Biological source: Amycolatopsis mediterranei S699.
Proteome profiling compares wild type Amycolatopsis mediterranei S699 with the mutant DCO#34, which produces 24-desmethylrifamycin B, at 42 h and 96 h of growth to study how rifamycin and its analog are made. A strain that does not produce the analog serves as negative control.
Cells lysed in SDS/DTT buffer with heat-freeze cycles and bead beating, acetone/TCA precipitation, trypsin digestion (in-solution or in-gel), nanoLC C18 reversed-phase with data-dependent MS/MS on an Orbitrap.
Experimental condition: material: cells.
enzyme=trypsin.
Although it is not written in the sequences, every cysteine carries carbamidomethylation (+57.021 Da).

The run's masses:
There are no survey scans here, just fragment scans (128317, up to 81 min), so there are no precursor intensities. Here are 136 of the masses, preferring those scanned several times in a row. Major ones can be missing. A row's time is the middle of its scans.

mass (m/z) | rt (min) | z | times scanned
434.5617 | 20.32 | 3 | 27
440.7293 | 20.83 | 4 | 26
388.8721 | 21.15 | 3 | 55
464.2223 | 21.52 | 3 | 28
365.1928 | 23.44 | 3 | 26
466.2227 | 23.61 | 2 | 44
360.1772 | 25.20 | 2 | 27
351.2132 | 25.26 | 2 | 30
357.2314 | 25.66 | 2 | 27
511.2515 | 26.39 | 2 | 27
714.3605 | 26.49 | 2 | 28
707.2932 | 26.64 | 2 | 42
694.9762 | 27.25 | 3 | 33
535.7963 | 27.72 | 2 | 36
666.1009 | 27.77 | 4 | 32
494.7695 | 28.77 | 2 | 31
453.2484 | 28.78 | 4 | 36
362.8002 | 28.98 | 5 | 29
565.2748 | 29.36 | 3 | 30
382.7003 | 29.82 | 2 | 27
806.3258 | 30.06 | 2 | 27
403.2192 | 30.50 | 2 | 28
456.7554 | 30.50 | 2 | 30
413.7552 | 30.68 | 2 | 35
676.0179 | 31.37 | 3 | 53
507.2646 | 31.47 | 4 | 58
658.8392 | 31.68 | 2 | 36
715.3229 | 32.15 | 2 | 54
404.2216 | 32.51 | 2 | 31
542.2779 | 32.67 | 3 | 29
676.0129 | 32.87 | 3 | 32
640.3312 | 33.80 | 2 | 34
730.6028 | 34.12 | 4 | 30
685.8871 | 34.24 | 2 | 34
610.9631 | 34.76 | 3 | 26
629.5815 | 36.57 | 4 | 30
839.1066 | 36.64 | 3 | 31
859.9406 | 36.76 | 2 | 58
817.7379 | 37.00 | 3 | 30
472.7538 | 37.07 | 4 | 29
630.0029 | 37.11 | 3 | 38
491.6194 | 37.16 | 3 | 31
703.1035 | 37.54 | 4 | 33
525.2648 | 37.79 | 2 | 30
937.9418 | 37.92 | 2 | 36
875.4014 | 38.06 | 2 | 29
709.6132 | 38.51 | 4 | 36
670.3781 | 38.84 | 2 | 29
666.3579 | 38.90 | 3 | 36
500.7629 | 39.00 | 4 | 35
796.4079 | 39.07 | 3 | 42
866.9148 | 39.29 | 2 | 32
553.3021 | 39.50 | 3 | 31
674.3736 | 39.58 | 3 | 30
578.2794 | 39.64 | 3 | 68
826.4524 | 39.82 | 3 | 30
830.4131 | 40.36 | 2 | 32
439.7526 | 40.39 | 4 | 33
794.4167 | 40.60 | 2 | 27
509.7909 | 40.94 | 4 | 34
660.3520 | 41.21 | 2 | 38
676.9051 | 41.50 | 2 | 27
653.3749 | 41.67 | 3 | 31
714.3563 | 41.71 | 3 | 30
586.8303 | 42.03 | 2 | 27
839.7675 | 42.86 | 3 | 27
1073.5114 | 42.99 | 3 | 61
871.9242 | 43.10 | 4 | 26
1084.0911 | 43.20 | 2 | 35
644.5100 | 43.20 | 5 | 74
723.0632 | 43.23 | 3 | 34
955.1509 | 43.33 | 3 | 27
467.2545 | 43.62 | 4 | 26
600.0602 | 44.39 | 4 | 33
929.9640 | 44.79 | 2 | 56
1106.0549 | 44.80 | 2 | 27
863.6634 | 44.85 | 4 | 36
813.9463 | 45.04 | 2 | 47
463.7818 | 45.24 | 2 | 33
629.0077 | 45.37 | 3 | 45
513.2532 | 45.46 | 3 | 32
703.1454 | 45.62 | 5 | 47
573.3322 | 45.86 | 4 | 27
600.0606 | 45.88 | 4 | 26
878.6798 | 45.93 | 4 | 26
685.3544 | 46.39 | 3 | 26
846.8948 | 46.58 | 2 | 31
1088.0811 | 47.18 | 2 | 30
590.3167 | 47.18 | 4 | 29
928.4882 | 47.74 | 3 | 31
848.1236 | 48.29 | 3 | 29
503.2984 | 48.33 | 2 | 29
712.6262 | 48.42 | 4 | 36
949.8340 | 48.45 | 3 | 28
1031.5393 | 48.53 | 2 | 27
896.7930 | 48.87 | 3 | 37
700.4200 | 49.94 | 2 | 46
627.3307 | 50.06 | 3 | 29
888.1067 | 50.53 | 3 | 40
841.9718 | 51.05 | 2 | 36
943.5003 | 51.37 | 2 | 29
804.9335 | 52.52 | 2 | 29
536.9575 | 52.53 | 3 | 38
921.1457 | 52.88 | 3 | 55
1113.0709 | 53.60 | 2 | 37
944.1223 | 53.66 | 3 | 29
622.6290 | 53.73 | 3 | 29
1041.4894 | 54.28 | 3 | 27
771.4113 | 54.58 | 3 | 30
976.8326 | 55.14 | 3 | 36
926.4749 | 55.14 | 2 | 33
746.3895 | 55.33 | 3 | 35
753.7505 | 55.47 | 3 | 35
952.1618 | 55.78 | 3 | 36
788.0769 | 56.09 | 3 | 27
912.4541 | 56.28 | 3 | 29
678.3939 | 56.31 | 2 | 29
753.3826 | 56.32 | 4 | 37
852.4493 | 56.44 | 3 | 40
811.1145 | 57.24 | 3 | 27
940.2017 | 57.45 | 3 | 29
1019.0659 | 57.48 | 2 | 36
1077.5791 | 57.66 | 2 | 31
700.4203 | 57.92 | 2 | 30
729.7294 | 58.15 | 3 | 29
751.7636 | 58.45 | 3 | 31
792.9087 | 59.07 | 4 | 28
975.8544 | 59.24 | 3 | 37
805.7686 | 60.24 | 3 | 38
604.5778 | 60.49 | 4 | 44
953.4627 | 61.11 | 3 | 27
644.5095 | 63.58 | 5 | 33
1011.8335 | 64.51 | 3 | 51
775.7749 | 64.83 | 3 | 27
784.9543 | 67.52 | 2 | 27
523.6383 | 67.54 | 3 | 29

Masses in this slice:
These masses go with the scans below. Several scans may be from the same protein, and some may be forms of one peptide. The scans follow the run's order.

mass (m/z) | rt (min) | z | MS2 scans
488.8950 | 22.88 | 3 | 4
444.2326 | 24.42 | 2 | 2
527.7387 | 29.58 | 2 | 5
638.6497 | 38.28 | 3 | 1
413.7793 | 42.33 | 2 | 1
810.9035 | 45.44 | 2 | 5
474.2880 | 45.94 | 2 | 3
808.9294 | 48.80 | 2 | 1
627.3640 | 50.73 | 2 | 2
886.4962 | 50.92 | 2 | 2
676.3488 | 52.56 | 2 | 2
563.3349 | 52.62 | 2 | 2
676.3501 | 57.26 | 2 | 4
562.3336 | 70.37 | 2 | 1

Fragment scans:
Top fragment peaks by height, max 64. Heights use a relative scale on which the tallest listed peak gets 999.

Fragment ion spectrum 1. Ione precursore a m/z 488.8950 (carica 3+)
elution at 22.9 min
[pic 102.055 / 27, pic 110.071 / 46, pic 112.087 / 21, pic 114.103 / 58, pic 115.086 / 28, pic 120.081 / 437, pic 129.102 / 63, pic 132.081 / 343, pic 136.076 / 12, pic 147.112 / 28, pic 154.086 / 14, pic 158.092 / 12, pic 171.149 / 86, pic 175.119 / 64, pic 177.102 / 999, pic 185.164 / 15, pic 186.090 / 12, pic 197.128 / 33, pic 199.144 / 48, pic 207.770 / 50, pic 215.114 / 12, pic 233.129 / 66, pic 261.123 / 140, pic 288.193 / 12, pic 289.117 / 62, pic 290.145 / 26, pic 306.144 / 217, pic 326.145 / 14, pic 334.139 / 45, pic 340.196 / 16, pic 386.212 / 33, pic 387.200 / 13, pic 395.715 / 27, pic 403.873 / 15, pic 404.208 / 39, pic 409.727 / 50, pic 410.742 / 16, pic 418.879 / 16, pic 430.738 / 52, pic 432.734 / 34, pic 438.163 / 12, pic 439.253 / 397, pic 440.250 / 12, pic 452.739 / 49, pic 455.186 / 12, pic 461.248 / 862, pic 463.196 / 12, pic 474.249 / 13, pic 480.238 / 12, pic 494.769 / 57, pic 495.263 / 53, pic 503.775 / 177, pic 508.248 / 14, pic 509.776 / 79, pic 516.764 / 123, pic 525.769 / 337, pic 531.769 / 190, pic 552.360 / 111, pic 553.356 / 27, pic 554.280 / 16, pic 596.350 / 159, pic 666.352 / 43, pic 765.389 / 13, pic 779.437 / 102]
Marked peaks: -
Interpretation: no confident match

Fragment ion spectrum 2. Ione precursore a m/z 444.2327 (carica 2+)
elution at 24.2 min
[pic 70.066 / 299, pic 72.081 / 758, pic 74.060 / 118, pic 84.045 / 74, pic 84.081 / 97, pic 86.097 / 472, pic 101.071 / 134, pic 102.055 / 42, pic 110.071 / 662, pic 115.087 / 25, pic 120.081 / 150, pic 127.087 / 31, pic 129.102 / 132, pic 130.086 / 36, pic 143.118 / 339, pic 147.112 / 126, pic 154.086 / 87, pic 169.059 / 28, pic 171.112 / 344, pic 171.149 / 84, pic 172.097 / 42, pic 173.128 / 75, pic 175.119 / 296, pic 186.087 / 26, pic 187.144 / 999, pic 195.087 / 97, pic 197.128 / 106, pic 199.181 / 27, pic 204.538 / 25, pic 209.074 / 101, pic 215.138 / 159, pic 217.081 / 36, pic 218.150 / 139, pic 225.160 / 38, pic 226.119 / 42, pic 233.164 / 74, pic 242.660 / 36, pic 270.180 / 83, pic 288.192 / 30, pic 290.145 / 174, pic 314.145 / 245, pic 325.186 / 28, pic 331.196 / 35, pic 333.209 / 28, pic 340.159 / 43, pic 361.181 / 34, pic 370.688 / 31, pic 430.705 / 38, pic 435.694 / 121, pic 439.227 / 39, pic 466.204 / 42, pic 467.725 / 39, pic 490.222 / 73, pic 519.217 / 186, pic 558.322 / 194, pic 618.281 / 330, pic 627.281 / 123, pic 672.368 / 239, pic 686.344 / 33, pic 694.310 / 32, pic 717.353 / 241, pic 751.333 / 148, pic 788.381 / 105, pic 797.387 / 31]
Marked peaks:
mz,ion
175.12,y1 +R
290.15,y2 +D
519.22,y4 +ND
618.28,y5 +V
717.35,y6 +V
788.38,y7 +A
171.11,b2 +VA
270.18,b3 +V
143.12,a2
72.08,imm V
Interpretation: VAVVNDDR, secure

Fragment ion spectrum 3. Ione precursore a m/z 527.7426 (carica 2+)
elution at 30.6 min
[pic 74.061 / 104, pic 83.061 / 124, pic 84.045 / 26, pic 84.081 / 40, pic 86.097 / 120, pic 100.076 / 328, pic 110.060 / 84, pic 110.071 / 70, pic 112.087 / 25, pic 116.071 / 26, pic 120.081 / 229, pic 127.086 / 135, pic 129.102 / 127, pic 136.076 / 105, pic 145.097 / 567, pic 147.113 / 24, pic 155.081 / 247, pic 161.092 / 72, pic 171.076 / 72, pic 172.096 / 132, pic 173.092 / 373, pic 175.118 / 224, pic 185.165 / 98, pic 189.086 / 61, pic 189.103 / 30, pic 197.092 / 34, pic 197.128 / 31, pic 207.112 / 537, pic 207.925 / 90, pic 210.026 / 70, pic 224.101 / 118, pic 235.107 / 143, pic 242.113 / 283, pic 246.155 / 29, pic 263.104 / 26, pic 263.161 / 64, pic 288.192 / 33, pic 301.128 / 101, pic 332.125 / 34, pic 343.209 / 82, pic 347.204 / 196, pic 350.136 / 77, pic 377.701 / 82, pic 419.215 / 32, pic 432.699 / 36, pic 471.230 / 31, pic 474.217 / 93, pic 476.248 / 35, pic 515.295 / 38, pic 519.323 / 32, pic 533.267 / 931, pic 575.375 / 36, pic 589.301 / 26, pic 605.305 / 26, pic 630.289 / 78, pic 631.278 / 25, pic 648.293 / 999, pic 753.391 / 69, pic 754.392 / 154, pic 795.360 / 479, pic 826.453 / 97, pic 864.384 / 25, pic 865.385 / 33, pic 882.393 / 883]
Marked peaks:
mz,ion
175.12,y1 +R
246.16,y2 +A
347.20,y3 +T
476.25,y4 +E
533.27,y5 +G
648.29,y6 +D
795.36,y7 +F
882.39,y8 +S
173.09,b2 +AT
864.38,y8-H2O
432.70,y8-H2O++
155.08,b2-H2O
242.11,b3-H2O
145.10,a2
161.09,internal TS-CO
171.08,internal TS-H2O
189.09,internal TS
207.11,internal SF-CO
235.11,internal SF
263.10,internal FD
332.13,internal SFD-H2O
350.14,internal SFD
74.06,imm T
84.05,imm E-H2O
112.09,imm R-NH3
120.08,imm F
Interpretation: ATSFDGETAR, secure

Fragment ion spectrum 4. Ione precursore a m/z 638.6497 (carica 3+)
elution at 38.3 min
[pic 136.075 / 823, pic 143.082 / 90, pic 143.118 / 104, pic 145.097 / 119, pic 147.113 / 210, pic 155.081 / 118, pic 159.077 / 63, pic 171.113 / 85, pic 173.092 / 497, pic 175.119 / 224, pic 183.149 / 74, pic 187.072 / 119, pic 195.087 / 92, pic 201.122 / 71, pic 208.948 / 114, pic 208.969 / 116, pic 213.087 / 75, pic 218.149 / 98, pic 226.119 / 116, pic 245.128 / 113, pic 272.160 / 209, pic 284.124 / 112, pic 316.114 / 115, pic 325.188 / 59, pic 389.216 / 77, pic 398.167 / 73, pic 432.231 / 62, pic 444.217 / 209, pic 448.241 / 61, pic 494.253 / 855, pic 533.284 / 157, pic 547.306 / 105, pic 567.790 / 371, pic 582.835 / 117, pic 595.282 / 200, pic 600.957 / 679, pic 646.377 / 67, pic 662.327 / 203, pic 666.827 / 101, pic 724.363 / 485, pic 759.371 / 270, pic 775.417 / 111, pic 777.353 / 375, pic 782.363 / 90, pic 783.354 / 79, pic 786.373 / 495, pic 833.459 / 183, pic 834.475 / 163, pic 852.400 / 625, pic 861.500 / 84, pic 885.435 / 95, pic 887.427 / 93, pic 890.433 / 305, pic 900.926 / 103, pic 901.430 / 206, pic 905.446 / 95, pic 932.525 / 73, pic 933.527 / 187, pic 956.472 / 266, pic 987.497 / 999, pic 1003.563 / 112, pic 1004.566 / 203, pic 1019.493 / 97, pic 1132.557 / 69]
Marked peaks:
mz,ion
175.12,y1 +R
432.23,y3 +AW
533.28,y4 +T
662.33,y5 +E
777.35,y6 +D
905.45,y7 +K
1019.49,y8 +N
1132.56,y9 +L
666.83,y11++ +AE
759.37,y13++ +NA
852.40,y15++ +GE
900.93,y16++ +P
600.96,y16+++
782.36,b8
887.43,y7-H2O
444.22,y7-H2O++
183.15,a2
284.12,internal PGE
398.17,internal PGEN
901.43,y16++ 13C
Interpretation: LPGENAAELNKDETAWR, secure

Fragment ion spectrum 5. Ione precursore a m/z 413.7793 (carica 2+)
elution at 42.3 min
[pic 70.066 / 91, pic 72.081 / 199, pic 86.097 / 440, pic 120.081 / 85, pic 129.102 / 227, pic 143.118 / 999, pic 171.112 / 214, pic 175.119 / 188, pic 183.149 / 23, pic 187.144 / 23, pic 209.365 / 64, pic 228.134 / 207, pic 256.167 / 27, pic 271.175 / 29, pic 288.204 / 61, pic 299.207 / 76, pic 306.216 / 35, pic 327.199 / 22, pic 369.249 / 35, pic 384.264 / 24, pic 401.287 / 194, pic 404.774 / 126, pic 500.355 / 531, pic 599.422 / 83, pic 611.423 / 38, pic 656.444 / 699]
Marked peaks:
mz,ion
175.12,y1 +R
288.20,y2 +I
401.29,y3 +L
500.36,y4 +V
599.42,y5 +V
656.44,y6 +G
171.11,b2 +GL
228.13,b3 +G
327.20,b4 +V
271.18,y2-NH3
384.26,y3-NH3
143.12,a2
299.21,a4
404.77,p-H2O++
256.17,internal GVV
369.25,internal LGVV
72.08,imm V
86.10,imm L/I
Interpretation: GLGVVLIR, secure

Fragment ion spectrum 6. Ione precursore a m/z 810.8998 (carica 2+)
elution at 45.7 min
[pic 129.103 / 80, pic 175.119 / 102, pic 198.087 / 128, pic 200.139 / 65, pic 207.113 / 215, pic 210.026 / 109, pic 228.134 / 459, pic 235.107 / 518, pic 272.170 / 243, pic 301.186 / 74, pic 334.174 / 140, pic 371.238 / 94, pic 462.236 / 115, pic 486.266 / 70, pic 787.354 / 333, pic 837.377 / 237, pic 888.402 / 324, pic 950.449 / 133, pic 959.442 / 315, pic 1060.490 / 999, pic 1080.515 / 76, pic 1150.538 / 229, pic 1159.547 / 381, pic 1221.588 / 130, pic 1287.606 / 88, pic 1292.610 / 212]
Marked peaks:
mz,ion
175.12,y1 +R
272.17,y2 +P
371.24,y3 +V
486.27,y4 +D
787.35,y7 +GED
888.40,y8 +T
959.44,y9 +A
1060.49,y10 +T
1159.55,y11 +V
1287.61,y12 +Q
235.11,b2 +SF
334.17,b3 +V
462.24,b4 +Q
207.11,a2
200.14,internal VQ-CO
228.13,internal VQ
Interpretation: SFVQVTATGEDDVPR, secure

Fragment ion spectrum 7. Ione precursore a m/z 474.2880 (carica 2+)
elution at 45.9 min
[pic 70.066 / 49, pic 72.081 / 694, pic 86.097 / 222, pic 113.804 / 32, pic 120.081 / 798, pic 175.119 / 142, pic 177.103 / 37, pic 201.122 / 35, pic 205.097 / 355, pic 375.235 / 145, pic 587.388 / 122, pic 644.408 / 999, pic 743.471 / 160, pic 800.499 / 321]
Marked peaks:
mz,ion
175.12,y1 +R
375.24,y3 +SL
587.39,y5 +LV
644.41,y6 +G
743.47,y7 +V
800.50,y8 +G
205.10,b2 +FG
177.10,a2
201.12,internal SL
72.08,imm V
86.10,imm L/I
120.08,imm F
Interpretation: FGVGLVSLR, secure

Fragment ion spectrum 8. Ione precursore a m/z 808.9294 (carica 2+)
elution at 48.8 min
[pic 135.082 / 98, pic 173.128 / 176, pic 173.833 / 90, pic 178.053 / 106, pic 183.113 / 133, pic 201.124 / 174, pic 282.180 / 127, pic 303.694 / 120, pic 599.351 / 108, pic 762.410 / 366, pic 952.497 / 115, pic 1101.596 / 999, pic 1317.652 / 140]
Marked peaks:
mz,ion
599.35,y5
762.41,y6 +Y
1101.60,y9 +PLE
1317.65,y11 +TD
201.12,b2 +VT
183.11,b2-H2O
282.18,b3-H2O
173.13,a2
Interpretation: VTVTDPLEYPDLVR, probable

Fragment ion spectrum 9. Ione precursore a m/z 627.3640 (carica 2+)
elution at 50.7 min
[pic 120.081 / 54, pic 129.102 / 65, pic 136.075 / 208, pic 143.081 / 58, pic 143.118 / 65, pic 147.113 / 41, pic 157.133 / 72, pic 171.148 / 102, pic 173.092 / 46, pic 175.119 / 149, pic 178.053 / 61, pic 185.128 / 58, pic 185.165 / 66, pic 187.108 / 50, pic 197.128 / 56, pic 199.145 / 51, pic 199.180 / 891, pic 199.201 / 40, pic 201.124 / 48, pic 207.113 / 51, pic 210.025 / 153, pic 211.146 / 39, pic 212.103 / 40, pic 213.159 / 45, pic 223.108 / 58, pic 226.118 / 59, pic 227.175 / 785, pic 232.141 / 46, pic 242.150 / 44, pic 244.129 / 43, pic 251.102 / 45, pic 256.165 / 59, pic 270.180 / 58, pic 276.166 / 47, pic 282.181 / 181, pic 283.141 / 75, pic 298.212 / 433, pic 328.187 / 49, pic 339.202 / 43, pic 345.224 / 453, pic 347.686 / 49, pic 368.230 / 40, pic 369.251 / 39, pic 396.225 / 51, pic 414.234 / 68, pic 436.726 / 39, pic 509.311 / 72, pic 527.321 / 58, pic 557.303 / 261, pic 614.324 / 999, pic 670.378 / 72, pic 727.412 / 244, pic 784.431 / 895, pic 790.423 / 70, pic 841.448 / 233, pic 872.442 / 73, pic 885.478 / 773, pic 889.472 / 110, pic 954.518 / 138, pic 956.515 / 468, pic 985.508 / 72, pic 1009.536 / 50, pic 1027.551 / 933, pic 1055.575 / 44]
Marked peaks:
mz,ion
175.12,y1 +R
232.14,y2 +G
345.22,y3 +L
557.30,y5 +PD
614.32,y6 +G
727.41,y7 +I
784.43,y8 +G
885.48,y9 +T
956.52,y10 +A
1027.55,y11 +A
227.18,b2 +LL
298.21,b3 +A
369.25,b4 +A
527.32,b6 +TG
1009.54,y11-H2O
509.31,b6-H2O
199.18,a2
143.08,internal AA
157.13,internal LA-CO
173.09,internal AT
185.13,internal LA
226.12,internal AAT-H2O
244.13,internal AAT
256.17,internal LAA
Interpretation: LLAATGIGPDLGR, secure

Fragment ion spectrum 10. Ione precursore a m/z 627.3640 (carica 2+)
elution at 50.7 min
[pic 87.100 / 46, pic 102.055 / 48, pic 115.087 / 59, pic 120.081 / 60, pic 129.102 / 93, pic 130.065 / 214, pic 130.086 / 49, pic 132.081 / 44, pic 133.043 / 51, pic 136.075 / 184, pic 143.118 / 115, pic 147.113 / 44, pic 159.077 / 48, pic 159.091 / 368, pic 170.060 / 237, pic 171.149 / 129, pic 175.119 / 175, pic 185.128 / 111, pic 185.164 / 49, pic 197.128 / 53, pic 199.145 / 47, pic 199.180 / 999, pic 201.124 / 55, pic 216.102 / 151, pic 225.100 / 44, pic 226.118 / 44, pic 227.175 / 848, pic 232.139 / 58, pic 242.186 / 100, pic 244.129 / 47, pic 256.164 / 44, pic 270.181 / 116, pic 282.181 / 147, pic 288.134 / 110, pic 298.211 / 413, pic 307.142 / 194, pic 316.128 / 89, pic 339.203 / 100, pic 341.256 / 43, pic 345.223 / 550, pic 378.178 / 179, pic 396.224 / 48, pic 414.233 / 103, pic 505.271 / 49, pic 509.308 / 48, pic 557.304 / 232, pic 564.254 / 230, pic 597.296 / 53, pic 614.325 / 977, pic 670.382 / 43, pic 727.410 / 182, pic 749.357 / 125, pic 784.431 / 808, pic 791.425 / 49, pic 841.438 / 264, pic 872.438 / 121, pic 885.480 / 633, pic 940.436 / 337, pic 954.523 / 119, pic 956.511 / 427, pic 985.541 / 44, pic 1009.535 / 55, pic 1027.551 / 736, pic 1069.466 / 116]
The same precursor as scan 9 and at about the same time. The peaks in common include that scan's y3, y5, y6, y7, y8, y9, y10 and y11.
Marked peaks:
mz,ion
175.12,y1 +R
232.14,y2 +G
345.22,y3 +L
557.30,y5 +PD
614.33,y6 +G
727.41,y7 +I
784.43,y8 +G
885.48,y9 +T
956.51,y10 +A
1027.55,y11 +A
227.18,b2 +LL
298.21,b3 +A
597.30,y6-NH3
1009.54,y11-H2O
505.27,y11-H2O++
509.31,b6-H2O
199.18,a2
159.08,internal TG
185.13,internal LA
226.12,internal AAT-H2O
244.13,internal AAT
256.16,internal LAA
Interpretation: LLAATGIGPDLGR, secure

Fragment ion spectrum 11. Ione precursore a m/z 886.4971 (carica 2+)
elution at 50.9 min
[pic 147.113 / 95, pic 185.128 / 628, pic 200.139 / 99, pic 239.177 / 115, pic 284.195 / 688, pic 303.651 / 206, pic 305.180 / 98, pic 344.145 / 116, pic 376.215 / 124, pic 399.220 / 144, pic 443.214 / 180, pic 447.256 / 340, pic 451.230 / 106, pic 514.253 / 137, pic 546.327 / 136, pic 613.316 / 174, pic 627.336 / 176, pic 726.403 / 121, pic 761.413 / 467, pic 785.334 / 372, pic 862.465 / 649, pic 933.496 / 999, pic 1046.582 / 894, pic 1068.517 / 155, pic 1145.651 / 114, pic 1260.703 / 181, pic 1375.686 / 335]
Marked peaks:
mz,ion
147.11,y1 +K
305.18,y3 +TG
376.22,y4 +A
447.26,y5 +A
546.33,y6 +V
761.41,y9 +GGT
862.47,y10 +T
933.50,y11 +A
1046.58,y12 +L
1145.65,y13 +V
1260.70,y14 +D
1375.69,y15 +D
185.13,b2 +IA
284.20,b3 +V
627.34,b6 +LDD
726.40,b7 +V
344.15,internal LDD
399.22,internal AVLD
443.21,internal VLDD
Interpretation: IAVLDDVLATGGTVAATGK, secure

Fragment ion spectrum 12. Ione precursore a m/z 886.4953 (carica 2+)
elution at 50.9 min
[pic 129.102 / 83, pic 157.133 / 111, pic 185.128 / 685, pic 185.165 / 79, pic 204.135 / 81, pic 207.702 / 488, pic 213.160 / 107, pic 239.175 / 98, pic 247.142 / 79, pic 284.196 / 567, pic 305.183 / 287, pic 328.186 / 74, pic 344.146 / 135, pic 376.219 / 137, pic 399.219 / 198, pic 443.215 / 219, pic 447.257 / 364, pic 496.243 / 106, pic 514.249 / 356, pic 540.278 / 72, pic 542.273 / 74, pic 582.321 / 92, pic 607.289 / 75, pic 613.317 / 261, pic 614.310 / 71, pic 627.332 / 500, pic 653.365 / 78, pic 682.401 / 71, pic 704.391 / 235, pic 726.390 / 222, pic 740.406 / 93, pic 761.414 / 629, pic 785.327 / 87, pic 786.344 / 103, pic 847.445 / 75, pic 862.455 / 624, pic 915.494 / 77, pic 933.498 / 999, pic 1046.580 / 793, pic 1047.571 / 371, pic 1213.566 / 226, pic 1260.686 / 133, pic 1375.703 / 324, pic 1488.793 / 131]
The same precursor as scan 11 and at about the same time. Recurring here: that scan's y4, y5, y9, y10, y11, y12, y14 and y15.
Marked peaks:
mz,ion
204.14,y2 +GK
305.18,y3 +T
376.22,y4 +A
447.26,y5 +A
704.39,y8 +GTV
761.41,y9 +G
862.46,y10 +T
933.50,y11 +A
1046.58,y12 +L
1260.69,y14 +DV
1375.70,y15 +D
1488.79,y16 +L
185.13,b2 +IA
284.20,b3 +V
627.33,b6 +LDD
129.10,y1-H2O
915.49,y11-H2O
157.13,a2
185.17,internal VL-CO
213.16,internal VL
328.19,internal VLD
344.15,internal LDD
443.22,internal VLDD
Interpretation: IAVLDDVLATGGTVAATGK, secure

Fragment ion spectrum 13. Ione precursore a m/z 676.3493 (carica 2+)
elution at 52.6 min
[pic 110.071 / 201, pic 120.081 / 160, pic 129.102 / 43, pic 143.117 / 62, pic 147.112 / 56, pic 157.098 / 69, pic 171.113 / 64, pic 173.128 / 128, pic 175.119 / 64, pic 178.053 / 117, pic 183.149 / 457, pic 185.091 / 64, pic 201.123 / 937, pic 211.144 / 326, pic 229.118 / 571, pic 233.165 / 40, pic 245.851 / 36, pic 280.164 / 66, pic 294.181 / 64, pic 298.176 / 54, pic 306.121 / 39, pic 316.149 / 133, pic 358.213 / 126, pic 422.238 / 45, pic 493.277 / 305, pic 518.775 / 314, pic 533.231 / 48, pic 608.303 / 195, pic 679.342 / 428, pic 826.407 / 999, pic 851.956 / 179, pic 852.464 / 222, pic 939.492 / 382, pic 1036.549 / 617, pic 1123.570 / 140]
Marked peaks:
mz,ion
147.11,y1 +K
294.18,y2 +F
422.24,y4 +GA
493.28,y5 +A
608.30,y6 +D
679.34,y7 +A
826.41,y8 +F
939.49,y9 +L
1036.55,y10 +P
518.78,y10++
1123.57,y11 +S
229.12,b2 +DL
316.15,b3 +S
129.10,y1-H2O
201.12,a2
157.10,internal SP-CO
183.15,internal PL-CO
185.09,internal SP
211.14,internal PL
280.16,internal LSP-H2O
298.18,internal LSP
358.21,internal PLF
120.08,imm F
Interpretation: DLSPLFADAGAFK, secure

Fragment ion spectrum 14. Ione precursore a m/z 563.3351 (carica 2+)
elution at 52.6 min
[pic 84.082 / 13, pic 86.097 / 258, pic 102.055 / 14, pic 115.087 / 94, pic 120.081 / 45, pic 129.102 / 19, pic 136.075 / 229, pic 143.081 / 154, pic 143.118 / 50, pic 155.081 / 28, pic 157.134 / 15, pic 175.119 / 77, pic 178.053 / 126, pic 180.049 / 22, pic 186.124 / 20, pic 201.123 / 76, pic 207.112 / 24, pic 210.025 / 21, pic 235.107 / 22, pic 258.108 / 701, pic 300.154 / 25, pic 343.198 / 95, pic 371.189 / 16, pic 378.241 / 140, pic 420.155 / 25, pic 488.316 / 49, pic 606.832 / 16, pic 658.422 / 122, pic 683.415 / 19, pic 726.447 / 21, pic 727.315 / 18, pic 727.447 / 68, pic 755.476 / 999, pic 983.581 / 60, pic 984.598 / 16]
Marked peaks:
mz,ion
175.12,y1 +R
488.32,y4 +TVL
658.42,y6 +GI
755.48,y7 +P
378.24,y7++
983.58,y9 +DL
143.08,b2 +AA
258.11,b3 +D
371.19,b4 +L
115.09,a2
343.20,a4
155.08,internal PG
201.12,internal TV
300.15,internal ADL
86.10,imm L/I
Interpretation: AADLPGITVLR, secure

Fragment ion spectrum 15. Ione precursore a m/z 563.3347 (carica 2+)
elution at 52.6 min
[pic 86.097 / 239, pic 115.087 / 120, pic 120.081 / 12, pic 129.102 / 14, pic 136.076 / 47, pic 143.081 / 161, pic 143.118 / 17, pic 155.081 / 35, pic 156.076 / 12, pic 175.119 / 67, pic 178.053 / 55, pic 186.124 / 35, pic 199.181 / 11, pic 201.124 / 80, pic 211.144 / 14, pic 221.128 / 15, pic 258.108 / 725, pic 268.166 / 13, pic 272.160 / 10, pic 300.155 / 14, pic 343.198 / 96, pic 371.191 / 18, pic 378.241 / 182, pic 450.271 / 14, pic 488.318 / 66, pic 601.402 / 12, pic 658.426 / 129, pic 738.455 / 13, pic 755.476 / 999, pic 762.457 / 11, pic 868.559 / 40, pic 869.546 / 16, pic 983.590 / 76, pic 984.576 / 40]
Same precursor as scan 14 and at about the same time. The peaks in common include scan 14's b3, b4, y1, y4, y6, y7, y7++ and y9.
Marked peaks:
mz,ion
175.12,y1 +R
488.32,y4 +TVL
601.40,y5 +I
658.43,y6 +G
755.48,y7 +P
378.24,y7++
868.56,y8 +L
983.59,y9 +D
143.08,b2 +AA
258.11,b3 +D
371.19,b4 +L
738.46,y7-NH3
115.09,a2
343.20,a4
155.08,internal PG
201.12,internal TV
211.14,internal LP
268.17,internal LPG
272.16,internal GIT
300.16,internal ADL
86.10,imm L/I
Interpretation: AADLPGITVLR, secure

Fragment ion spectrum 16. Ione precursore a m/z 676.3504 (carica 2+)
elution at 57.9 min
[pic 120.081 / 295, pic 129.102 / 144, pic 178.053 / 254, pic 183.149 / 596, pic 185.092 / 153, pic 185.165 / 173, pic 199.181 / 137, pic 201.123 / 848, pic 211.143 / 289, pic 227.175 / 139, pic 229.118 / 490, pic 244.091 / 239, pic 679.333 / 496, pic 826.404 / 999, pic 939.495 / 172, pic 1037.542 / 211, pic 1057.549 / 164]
Same precursor as scan 13, but 5 min later. Recurring here: that scan's b2, y7, y8 and y9.
Marked peaks:
mz,ion
679.33,y7
826.40,y8 +F
939.50,y9 +L
229.12,b2 +DL
129.10,y1-H2O
201.12,a2
183.15,internal PL-CO
185.09,internal SP
211.14,internal PL
244.09,internal DAG
120.08,imm F
Interpretation: DLSPLFADAGAFK, probable

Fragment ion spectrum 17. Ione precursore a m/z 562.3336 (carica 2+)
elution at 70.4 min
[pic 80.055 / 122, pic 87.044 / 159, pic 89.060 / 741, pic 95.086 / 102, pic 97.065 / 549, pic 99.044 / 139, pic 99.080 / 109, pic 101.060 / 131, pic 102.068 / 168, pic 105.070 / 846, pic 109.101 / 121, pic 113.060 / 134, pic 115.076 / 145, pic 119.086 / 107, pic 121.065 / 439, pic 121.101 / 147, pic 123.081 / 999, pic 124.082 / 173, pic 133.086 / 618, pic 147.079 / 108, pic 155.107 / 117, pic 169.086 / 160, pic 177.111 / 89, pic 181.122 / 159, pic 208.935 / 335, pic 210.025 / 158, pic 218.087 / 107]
Marked peaks: -
Interpretation: unidentified

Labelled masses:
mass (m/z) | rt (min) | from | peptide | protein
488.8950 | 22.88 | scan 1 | no label | -
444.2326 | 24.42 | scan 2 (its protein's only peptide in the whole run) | VAVVNDDR | recF (rests on one peptide)
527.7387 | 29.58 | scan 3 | ATSFDGETAR | mhpA
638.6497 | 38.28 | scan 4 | LPGENAAELNKDETAWR | mhpA
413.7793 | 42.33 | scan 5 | GLGVVLIR | apt
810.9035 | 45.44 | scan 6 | SFVQVTATGEDDVPR | mhpA
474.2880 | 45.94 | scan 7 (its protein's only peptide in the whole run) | FGVGLVSLR | Malate/L-lactate dehydrogenase (A0A9R0NQF7) (rests on one peptide)
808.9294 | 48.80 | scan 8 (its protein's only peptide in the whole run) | VTVTDPLEYPDLVR | UDP-N-acetylglucosamine 2-epimerase (non-hydrolyzing) (A0A9R0NRE4) (rests on one peptide)
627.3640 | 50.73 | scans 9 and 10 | LLAATGIGPDLGR | mhpA
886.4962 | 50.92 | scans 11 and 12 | IAVLDDVLATGGTVAATGK | apt
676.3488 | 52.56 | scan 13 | DLSPLFADAGAFK | apt
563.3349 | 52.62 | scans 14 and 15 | AADLPGITVLR | mhpA
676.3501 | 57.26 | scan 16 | DLSPLFADAGAFK | apt
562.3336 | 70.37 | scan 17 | no label | -

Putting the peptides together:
- Scans 3, 4, 6, 9, 10, 14 and 15: 5 peptides of 3-(3-hydroxyphenyl)propionate hydroxylase (mhpA, A0A9R0NR78). These scans cover residues 44-66, 116-126, 138-152 and 230-246 of its 501 residues.
- Scans 5, 11, 12, 13 and 16: 3 peptides of Adenine phosphoribosyltransferase (apt, A0A9R0P045). These scans cover residues 25-37, 73-80 and 116-134 of its 172 residues.